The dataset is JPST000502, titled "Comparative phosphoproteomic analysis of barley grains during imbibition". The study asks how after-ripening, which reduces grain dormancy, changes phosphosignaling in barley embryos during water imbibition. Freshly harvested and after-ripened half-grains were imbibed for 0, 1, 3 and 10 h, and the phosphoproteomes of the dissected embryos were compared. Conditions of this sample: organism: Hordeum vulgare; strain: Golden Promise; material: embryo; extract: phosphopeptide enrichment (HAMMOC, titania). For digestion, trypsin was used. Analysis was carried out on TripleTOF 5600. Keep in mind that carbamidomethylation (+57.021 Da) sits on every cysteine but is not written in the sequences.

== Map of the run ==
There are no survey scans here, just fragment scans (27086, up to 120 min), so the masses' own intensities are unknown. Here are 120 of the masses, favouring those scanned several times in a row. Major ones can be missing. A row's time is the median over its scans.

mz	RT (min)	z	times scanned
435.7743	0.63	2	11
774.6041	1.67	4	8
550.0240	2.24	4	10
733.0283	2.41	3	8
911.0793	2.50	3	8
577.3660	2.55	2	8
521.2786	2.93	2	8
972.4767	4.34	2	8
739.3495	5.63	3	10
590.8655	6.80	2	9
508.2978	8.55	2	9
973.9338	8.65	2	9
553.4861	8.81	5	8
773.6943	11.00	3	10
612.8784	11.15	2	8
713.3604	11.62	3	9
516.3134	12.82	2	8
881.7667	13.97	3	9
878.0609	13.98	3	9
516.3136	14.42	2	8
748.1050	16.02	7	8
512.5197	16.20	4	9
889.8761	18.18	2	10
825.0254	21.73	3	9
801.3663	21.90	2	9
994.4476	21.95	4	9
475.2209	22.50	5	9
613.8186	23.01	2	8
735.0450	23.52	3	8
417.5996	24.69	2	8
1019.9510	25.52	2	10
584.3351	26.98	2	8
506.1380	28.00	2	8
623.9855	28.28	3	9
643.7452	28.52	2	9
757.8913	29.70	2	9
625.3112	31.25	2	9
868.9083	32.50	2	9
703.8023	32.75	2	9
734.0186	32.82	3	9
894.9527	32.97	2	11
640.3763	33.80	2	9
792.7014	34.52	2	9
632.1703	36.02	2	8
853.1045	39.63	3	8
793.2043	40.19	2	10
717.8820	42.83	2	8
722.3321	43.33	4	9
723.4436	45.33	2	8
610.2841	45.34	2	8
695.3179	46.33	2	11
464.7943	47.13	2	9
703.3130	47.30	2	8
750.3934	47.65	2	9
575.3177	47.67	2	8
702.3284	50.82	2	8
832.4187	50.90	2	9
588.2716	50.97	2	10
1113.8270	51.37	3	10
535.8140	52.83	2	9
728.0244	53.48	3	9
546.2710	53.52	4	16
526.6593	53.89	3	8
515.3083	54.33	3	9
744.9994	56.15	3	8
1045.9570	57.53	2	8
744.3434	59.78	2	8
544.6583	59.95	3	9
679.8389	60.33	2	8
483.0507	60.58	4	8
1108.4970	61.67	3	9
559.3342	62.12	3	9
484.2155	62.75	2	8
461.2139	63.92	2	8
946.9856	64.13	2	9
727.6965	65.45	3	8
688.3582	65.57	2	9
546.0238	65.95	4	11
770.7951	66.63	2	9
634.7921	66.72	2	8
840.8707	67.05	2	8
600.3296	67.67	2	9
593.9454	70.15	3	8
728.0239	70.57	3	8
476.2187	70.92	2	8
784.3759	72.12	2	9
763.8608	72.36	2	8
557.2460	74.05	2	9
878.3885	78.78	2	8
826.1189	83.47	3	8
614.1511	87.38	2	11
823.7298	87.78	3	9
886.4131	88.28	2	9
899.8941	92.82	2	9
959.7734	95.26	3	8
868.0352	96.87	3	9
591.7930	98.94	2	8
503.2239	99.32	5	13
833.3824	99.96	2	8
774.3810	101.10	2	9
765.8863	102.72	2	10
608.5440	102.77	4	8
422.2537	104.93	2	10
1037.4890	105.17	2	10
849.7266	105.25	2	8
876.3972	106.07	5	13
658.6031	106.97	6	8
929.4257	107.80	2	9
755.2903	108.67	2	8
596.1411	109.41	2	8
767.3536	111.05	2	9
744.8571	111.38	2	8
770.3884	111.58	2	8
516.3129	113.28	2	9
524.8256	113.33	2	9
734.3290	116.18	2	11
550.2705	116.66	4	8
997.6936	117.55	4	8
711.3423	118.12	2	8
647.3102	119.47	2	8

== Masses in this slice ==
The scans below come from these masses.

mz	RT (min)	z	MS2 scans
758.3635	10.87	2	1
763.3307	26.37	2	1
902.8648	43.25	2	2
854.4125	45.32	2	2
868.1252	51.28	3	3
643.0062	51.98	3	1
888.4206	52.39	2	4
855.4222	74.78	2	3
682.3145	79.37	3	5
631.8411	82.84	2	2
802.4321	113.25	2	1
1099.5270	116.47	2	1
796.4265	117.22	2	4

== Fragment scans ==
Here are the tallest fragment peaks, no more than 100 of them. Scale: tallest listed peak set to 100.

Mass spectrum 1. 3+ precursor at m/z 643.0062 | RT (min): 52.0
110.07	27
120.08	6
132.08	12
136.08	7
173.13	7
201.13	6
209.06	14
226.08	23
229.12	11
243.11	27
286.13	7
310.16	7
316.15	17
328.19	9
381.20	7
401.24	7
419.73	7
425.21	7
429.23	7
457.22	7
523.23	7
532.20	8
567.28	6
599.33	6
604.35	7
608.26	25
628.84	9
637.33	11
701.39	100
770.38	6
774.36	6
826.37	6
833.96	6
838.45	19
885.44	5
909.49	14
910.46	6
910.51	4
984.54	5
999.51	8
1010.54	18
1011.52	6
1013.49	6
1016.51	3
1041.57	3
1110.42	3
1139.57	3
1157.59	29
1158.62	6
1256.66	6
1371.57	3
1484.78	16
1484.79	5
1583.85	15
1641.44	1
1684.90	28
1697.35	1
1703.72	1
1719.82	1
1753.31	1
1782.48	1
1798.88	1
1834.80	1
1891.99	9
Labelled peaks: {"y5": 604.35, "y6": 701.39, "y7": 838.45, "y7^2+": 419.73, "y8": 909.49, "y9": 1010.54, "y10": 1157.59, "y11": 1256.66, "y11^2+": 628.84, "y13": 1484.79, "y14": 1583.85, "y15": 1684.90, "b2": 243.11, "y15-H2O^2+": 833.96, "b2-NH3": 226.08, "b4-H2O": 425.21, "parent-NH3^3+": 637.33, "internal-TV-CO": 173.13, "internal-TV": 201.13, "internal-DL": 229.12, "internal-TVD": 316.15, "internal-TVDL": 429.23, "internal-FTAH": 457.22, "imm H": 110.07, "imm F": 120.08}
Candidate: NQTVDLVFTAHPTQSIR, high, 99%

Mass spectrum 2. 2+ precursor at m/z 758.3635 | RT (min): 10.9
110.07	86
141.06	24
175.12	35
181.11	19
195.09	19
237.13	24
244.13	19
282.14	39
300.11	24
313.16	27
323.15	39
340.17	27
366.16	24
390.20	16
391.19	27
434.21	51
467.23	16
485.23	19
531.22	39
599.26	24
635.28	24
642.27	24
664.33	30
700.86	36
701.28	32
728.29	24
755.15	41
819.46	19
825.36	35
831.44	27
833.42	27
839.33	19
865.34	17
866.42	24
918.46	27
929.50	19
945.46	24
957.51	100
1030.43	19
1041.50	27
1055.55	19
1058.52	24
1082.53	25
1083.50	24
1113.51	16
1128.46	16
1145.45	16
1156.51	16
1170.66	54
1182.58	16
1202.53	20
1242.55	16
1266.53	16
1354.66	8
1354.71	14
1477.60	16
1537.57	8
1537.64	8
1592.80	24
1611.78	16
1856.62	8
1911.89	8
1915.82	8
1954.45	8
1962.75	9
Labelled peaks: {"y1": 175.12, "y3": 434.21, "y8": 957.51, "y10": 1170.66, "y12^2+": 700.86, "b10": 1082.53, "b11": 1242.55}
Candidate: DDDGRPVVLDCVR, fairly high, 95%

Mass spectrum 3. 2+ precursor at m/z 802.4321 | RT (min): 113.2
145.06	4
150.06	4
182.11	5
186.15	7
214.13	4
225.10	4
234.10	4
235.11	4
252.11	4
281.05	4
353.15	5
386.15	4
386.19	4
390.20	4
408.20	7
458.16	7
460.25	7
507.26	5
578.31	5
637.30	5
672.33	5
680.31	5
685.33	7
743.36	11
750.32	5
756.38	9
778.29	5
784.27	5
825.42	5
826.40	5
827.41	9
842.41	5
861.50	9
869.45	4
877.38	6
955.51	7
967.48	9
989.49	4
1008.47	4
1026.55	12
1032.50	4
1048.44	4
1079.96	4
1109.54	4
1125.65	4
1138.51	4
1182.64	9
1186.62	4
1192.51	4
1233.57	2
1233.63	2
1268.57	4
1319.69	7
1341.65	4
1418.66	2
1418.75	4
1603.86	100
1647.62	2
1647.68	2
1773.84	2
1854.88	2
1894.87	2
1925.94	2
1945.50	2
Labelled peaks: {"y4": 460.25, "y6": 672.33, "y7": 743.36, "y9": 955.51, "y10": 1026.55, "y11": 1125.65, "y12": 1182.64, "y13": 1319.69, "b7": 578.31, "b10": 861.50, "y8-NH3": 825.42}
Candidate: AAAAHGVALVAPDTSPR, high, 99%

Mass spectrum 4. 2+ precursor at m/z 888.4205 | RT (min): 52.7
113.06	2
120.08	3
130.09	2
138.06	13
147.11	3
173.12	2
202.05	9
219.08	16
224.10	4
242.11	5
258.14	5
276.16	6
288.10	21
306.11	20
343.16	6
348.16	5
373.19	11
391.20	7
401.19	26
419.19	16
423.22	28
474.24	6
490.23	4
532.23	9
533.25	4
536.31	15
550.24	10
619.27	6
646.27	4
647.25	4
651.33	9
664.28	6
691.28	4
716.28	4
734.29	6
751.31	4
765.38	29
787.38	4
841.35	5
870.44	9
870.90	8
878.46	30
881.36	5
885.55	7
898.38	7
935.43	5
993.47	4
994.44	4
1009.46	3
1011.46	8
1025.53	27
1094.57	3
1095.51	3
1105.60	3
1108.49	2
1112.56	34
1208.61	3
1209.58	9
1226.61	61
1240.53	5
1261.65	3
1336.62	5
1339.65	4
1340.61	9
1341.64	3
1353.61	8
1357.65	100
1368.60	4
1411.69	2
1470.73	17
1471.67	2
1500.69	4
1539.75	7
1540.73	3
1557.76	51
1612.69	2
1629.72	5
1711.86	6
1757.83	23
Labelled peaks: {"y1": 147.11, "y2": 276.16, "y3": 423.22, "y4": 536.31, "y5": 651.33, "y6": 765.38, "y7": 878.46, "y8": 1025.53, "y9": 1112.56, "y10": 1226.61, "y11": 1357.65, "y12": 1470.73, "y13": 1557.76, "b2": 219.08, "b3": 306.11, "b4": 419.19, "b5": 550.24, "b6": 664.28, "b7": 751.31, "b8": 898.38, "b9": 1011.46, "b11": 1240.53, "b12": 1353.61, "b13": 1500.69, "b14": 1629.72, "y1-NH3": 130.09, "y2-H2O": 258.14, "y10-NH3": 1209.58, "y11-H2O": 1339.65, "y11-NH3": 1340.61, "y13-H2O": 1539.75, "y13-NH3": 1540.73, "b3-CH4SO": 242.11, "b3-H2O": 288.10, "b4-H2O": 401.19, "b5-H2O": 532.23, "b6-H2O": 646.27, "b6-NH3": 647.25, "b7-NH3": 734.29, "b8-NH3": 881.36, "b9-H2O": 993.47, "b9-NH3": 994.44, "b10-NH3": 1108.49, "b14-NH3": 1612.69, "a4": 391.20, "internal-IND": 343.16, "internal-M[+15.9949]SI": 348.16, "internal-FIND": 490.23}
Candidate: AM[+15.9949]SIMNSFINDIFEK, high, 99%

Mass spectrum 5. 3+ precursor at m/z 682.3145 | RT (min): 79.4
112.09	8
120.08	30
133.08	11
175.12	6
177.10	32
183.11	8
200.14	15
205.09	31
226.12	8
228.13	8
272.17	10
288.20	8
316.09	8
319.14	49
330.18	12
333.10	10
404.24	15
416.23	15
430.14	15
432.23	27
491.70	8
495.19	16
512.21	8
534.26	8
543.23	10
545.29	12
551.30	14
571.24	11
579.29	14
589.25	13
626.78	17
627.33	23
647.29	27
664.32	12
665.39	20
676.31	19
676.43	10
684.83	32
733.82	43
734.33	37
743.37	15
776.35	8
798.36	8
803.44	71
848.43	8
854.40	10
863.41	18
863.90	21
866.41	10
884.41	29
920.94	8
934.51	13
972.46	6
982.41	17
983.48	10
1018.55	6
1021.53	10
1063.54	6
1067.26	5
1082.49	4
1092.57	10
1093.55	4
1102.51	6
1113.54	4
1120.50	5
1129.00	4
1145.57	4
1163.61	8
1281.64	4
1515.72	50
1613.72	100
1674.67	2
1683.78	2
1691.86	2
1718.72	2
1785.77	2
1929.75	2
Labelled peaks: {"y1": 175.12, "y4": 416.23, "y10": 982.41, "y10^2+": 491.70, "y12^2+": 626.78, "y13^2+": 676.31, "y14^2+": 733.82, "y15": 1613.72, "y16^2+": 863.90, "b2": 205.09, "b3": 319.14, "b4": 432.23, "b5": 579.29, "b9": 1063.54, "y10-H3PO4": 884.41, "y11-H2O": 1120.50, "y13-H3PO4^2+": 627.33, "y14-H3PO4^2+": 684.83, "y15-H3PO4": 1515.72, "y15-H2O^2+": 798.36, "b7-NH3": 776.35, "a2": 177.10, "a5": 551.30, "internal-NL-CO": 200.14, "internal-AGP": 226.12, "internal-NL": 228.13, "imm R-NH3": 112.09, "imm F": 120.08}
Candidate: GFNLFDVNRPSSS[+79.9663]GAGPSR, low, 55%; or GFNLFDVNRPSS[+79.9663]SGAGPSR, very low, 35%; or GFNLFDVNRPS[+79.9663]SSGAGPSR, very low, 10%
The fragments leave the site open.

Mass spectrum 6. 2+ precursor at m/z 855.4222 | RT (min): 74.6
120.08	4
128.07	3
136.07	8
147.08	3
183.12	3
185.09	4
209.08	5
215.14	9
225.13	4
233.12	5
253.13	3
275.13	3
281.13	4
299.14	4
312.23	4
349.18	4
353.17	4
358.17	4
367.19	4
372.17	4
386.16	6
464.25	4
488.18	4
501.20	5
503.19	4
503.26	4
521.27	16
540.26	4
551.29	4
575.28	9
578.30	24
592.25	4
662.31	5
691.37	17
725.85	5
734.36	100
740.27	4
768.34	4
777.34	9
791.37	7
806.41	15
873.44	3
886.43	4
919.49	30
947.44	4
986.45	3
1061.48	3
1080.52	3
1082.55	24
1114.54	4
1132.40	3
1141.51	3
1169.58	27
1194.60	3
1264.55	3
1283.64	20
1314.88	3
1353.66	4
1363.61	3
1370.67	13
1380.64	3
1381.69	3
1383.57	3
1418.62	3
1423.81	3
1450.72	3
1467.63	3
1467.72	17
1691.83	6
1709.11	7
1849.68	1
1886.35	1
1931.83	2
Labelled peaks: {"y3": 367.19, "y4": 464.25, "y5": 521.27, "y6": 578.30, "y7": 691.37, "y8": 806.41, "y9": 919.49, "y10": 1082.55, "y11": 1169.58, "y12": 1283.64, "y13": 1370.67, "y14": 1467.72, "y14^2+": 734.36, "b7": 791.37, "y14-NH3^2+": 725.85, "b2-H2O": 225.13, "b8-H2O": 886.43, "b10-H2O": 1114.54, "a2": 215.14, "internal-PS": 185.09, "internal-PSN": 299.14}
Candidate: ELPSNSYLDLGGPYGK, high, 99%

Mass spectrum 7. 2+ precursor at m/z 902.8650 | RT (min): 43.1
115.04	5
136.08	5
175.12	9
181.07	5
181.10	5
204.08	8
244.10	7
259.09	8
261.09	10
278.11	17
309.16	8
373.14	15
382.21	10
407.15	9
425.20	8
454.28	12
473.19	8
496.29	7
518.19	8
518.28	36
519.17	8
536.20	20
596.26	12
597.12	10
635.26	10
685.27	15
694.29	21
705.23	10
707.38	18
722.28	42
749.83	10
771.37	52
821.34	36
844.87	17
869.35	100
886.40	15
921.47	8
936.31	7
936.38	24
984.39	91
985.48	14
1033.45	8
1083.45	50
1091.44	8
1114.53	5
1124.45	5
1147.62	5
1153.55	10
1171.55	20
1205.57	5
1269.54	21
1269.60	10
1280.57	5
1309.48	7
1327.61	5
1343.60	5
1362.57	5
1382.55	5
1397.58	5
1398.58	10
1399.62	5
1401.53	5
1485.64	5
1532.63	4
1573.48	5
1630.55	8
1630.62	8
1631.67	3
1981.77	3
Labelled peaks: {"y4": 518.28, "y5": 685.27, "y7": 869.35, "y8": 984.39, "y9": 1083.45, "y10": 1269.54, "y10^2+": 635.26, "y11": 1398.58, "b2": 278.11, "b3": 407.15, "b4": 536.20, "b5": 722.28, "b6": 821.34, "b7": 936.38, "b13": 1630.62, "y4-CH4SO": 454.28, "y7-H3PO4": 771.37, "y8-H3PO4": 886.40, "y9-H3PO4": 985.48, "y10-H3PO4": 1171.55, "b2-NH3": 261.09, "b4-H2O": 518.19, "b4-NH3": 519.17, "b13-H3PO4": 1532.63, "a5": 694.29, "internal-EE": 259.09, "internal-NEE": 373.14}
Candidate: YNEEWVDPSS[+79.9663]PM[+15.9949]VR, fairly high, 95%

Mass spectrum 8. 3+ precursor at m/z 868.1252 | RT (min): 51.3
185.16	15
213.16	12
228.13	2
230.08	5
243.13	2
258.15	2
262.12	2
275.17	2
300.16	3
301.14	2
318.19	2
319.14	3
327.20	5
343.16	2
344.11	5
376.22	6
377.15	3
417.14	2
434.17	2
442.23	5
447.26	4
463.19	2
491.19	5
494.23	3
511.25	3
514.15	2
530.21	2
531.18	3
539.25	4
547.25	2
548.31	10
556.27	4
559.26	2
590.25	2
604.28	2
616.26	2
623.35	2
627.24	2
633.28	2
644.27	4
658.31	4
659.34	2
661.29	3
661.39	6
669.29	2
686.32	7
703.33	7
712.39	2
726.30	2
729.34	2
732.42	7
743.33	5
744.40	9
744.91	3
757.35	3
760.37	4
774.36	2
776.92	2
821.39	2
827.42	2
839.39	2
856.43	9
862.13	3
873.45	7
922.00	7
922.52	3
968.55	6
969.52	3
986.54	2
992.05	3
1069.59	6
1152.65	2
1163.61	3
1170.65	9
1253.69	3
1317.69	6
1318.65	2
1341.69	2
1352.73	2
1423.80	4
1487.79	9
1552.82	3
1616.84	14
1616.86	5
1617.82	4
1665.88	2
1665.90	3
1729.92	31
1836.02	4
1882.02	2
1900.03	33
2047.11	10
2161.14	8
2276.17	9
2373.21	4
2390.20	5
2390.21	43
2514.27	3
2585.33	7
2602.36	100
Labelled peaks: {"y2": 275.17, "y3": 376.22, "y4": 447.26, "y5": 548.31, "y6": 661.39, "y7": 732.42, "y9": 968.55, "y10": 1069.59, "y11": 1170.65, "y12": 1317.69, "y12^2+": 659.34, "y14": 1487.79, "y14^2+": 744.40, "y15": 1616.84, "y16": 1729.92, "y17^2+": 922.00, "y18": 1900.03, "y19": 2047.11, "y20": 2161.14, "y21": 2276.17, "y22": 2390.20, "b2": 213.16, "b3": 327.20, "b4": 442.23, "b5": 556.27, "b6": 703.33, "b7": 760.37, "b8": 873.45, "b9": 986.54, "y2-NH3": 258.15, "y11-H2O": 1152.65, "y12-CH4SO": 1253.69, "y18-CH4SO": 1836.02, "y18-H2O": 1882.02, "y22-NH3": 2373.21, "b5-NH3": 539.25, "b6-NH3": 686.32, "b7-NH3": 743.33, "b8-NH3": 856.43, "a2": 185.16, "parent-H2O^3+": 862.13, "parent": 2602.36, "internal-ND": 230.08, "internal-IE": 243.13, "internal-NF": 262.12, "internal-IEG": 300.16, "internal-NFG": 319.14, "internal-IND": 343.16, "internal-DNF": 377.15, "internal-NDNF": 491.19}
Candidate: VINDNFGIIEGLM[+15.9949]TTVHAITATQK, high, 99%

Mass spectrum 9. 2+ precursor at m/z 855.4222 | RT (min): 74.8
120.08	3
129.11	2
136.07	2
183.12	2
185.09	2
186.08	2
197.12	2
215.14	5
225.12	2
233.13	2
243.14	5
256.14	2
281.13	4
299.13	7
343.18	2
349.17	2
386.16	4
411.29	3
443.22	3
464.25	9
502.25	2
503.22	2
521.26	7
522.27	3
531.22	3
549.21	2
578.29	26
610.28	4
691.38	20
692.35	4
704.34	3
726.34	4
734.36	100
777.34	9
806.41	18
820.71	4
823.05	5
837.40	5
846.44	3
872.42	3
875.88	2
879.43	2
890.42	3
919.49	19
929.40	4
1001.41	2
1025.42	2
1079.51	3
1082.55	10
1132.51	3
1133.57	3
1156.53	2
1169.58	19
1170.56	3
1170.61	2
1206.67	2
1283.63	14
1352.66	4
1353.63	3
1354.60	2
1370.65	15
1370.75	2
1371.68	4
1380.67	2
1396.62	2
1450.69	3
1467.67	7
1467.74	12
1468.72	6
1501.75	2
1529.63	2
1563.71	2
Same precursor as scan 6 and at about the same time. The peaks in common include scan 6's y7, y8, y9, y10, y11, y12, y13 and y14^2+.
Labelled peaks: {"y4": 464.25, "y6": 578.29, "y7": 691.38, "y8": 806.41, "y9": 919.49, "y10": 1082.55, "y11": 1169.58, "y12": 1283.63, "y13": 1370.65, "y14^2+": 734.36, "b2": 243.14, "b15": 1563.71, "y13-H2O": 1352.66, "y13-NH3": 1353.63, "y14-NH3": 1450.69, "b6-H2O": 610.28, "a2": 215.14, "internal-PS": 185.09}
Candidate: ELPSNSYLDLGGPYGK, high, 99%

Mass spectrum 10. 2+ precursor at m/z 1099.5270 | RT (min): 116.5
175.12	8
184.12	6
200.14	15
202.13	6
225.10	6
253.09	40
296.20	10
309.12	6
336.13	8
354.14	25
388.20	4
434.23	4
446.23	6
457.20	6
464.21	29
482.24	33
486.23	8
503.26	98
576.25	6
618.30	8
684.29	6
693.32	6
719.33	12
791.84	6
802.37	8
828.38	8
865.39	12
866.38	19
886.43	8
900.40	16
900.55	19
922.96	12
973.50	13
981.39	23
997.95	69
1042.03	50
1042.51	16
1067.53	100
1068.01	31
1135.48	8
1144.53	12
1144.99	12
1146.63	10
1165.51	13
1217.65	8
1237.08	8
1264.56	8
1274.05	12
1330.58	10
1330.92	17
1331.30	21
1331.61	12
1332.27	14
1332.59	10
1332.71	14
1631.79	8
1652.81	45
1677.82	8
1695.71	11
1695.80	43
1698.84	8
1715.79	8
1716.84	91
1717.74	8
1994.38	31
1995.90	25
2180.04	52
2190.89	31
Labelled peaks: {"y1": 175.12, "y4": 446.23, "y5": 503.26, "y7": 719.33, "y8": 866.38, "y9": 981.39, "y11": 1165.51, "y12": 1264.56, "y16": 1716.84, "y17^2+": 922.96, "y18^2+": 973.50, "y19^2+": 1042.03, "b2": 253.09, "b3": 354.14, "b4": 482.24, "b10": 1146.63, "b11": 1217.65, "b12": 1332.71, "b15": 1695.80, "y5-NH3": 486.23, "y8-CH4SO": 802.37, "y16-CH4SO": 1652.81, "y16-H2O": 1698.84, "b3-H2O": 336.13, "b15-H2O": 1677.82, "a2": 225.10, "parent-CH4SO^2+": 1067.53}
Candidate: DHTKPVQQVLADM[+15.9949]TN[+0.9840]GGVDR, high, 99%

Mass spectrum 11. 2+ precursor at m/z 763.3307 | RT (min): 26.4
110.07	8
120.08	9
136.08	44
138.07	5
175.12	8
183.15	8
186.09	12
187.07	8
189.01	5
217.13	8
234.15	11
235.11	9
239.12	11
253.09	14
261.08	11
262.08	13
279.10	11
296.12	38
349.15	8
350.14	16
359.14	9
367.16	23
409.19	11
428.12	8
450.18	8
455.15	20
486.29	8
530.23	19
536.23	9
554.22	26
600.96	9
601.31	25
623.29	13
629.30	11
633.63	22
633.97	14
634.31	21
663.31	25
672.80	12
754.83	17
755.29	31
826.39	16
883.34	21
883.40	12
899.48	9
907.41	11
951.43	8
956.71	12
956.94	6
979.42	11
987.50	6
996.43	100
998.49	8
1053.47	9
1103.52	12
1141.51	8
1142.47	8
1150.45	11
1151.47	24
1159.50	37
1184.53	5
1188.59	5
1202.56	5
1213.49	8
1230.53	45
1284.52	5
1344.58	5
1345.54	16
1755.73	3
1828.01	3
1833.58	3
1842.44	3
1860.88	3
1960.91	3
Labelled peaks: {"y2": 296.12, "y3": 367.16, "y4": 530.23, "b2": 253.09, "b4": 455.15, "b5": 554.22, "b7": 755.29, "b8": 883.34, "b9": 996.43, "b10": 1159.50, "b11": 1230.53, "b12": 1344.58, "b12^2+": 672.80, "y2-NH3": 279.10, "y3-H2O": 349.15, "y3-NH3": 350.14, "b10-NH3": 1142.47, "internal-AN": 186.09, "imm Y": 136.08}
Candidate: DHSDVSNQLYANY, high, 99%

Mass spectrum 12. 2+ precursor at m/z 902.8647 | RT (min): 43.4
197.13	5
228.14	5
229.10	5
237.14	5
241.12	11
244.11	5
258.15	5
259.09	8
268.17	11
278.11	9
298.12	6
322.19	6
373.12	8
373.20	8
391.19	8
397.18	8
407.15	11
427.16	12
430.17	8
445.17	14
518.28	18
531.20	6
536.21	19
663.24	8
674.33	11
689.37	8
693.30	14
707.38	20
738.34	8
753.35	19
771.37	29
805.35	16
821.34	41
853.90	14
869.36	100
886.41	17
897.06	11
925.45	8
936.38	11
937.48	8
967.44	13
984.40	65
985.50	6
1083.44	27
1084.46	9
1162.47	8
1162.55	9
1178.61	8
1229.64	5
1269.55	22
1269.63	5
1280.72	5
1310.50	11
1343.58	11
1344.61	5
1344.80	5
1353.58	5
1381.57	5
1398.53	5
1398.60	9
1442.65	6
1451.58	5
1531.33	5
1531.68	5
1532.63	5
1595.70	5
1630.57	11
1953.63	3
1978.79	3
Same precursor as scan 7 and at about the same time. Recurring here: scan 7's b6, b7, y4, y7, y8, y9, y10 and y11.
Labelled peaks: {"y4": 518.28, "y7": 869.36, "y8": 984.40, "y9": 1083.44, "y10": 1269.55, "y11": 1398.60, "b2": 278.11, "b3": 407.15, "b4": 536.21, "b6": 821.34, "b7": 936.38, "y6-H3PO4": 674.33, "y7-H3PO4": 771.37, "y8-H3PO4": 886.41, "y11-NH3": 1381.57, "b13-H3PO4": 1532.63, "internal-EE": 259.09}
Candidate: YNEEWVDPSS[+79.9663]PM[+15.9949]VR, medium, 80%; or YNEEWVDPS[+79.9663]SPM[+15.9949]VR, very low, 15%
The fragments leave the site open.

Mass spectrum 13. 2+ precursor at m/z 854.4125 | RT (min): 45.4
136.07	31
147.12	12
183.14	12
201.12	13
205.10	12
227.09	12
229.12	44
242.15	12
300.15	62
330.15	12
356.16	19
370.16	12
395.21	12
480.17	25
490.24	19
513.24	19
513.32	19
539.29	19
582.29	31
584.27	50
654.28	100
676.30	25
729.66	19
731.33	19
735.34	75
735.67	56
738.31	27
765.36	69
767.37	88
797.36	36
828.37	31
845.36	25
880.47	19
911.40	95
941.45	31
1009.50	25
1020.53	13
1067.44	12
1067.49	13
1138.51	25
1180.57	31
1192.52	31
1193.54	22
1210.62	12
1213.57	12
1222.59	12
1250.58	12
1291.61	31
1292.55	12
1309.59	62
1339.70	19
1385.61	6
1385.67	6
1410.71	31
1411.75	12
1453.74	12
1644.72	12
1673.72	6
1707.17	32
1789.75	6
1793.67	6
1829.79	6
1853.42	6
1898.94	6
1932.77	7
Labelled peaks: -
Candidate: none found

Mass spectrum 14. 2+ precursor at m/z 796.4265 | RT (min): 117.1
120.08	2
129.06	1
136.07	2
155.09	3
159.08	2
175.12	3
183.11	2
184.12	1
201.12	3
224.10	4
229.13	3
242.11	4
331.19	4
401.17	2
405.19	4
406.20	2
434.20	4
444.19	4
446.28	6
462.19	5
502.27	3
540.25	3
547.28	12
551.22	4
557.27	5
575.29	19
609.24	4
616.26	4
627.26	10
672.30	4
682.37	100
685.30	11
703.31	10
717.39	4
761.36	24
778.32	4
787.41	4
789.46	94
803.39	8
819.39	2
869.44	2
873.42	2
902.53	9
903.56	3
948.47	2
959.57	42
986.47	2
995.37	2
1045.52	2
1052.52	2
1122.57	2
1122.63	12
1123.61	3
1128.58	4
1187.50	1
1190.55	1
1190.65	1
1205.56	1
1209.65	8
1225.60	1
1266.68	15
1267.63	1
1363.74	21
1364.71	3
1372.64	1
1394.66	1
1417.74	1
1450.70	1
Labelled peaks: {"y1": 175.12, "y4": 446.28, "y7": 789.46, "y8": 902.53, "y9": 959.57, "y10": 1122.63, "y11": 1209.65, "y12": 1266.68, "y13": 1363.74, "y13^2+": 682.37, "b8": 803.39, "b14": 1417.74, "b7-H2O": 672.30, "b11-H2O": 1128.58, "a2": 201.12, "parent-H2O^2+": 787.41, "internal-SA": 159.08, "internal-PGS-H2O": 224.10, "internal-PGS": 242.11, "internal-PGSYG": 462.19, "internal-PFVSA": 502.27, "imm F": 120.08, "imm Y": 136.07}
Candidate: EVPGSYGLPFVSAIR, high, 99%

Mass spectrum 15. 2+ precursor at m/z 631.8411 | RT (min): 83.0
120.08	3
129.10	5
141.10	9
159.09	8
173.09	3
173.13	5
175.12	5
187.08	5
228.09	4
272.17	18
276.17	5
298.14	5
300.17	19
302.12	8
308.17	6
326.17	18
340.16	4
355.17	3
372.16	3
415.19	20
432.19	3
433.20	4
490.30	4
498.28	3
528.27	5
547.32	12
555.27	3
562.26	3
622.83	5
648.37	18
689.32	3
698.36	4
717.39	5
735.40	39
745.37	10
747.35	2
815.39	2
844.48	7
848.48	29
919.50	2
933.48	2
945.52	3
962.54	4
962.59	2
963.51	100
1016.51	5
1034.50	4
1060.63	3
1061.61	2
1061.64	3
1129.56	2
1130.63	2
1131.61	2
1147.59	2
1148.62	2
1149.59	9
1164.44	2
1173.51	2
Labelled peaks: {"y1": 175.12, "y2": 276.17, "y4": 490.30, "y5": 547.32, "y6": 648.37, "y7": 735.40, "y8": 848.48, "y9": 963.51, "y10": 1149.59, "b2": 300.17, "b3": 415.19, "y7-H2O": 717.39, "b6-H2O": 698.36, "a2": 272.17, "parent-H2O^2+": 622.83, "internal-WD": 302.12, "imm W": 159.09}
Candidate: LWDLSTGLTTR, high, 99%

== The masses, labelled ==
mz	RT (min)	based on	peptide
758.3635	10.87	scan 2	DDDGRPVVLDCVR
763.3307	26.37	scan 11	DHSDVSNQLYANY
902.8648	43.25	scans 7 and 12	YNEEWVDPSS[+79.9663]PM[+15.9949]VR
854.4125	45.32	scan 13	unassigned
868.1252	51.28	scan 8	VINDNFGIIEGLM[+15.9949]TTVHAITATQK
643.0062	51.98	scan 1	NQTVDLVFTAHPTQSIR
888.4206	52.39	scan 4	AM[+15.9949]SIMNSFINDIFEK
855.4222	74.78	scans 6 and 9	ELPSNSYLDLGGPYGK
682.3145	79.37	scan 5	GFNLFDVNRPSSS[+79.9663]GAGPSR (site uncertain)
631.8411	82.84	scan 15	LWDLSTGLTTR
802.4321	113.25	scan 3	AAAAHGVALVAPDTSPR
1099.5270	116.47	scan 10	DHTKPVQQVLADM[+15.9949]TN[+0.9840]GGVDR
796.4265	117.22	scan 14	EVPGSYGLPFVSAIR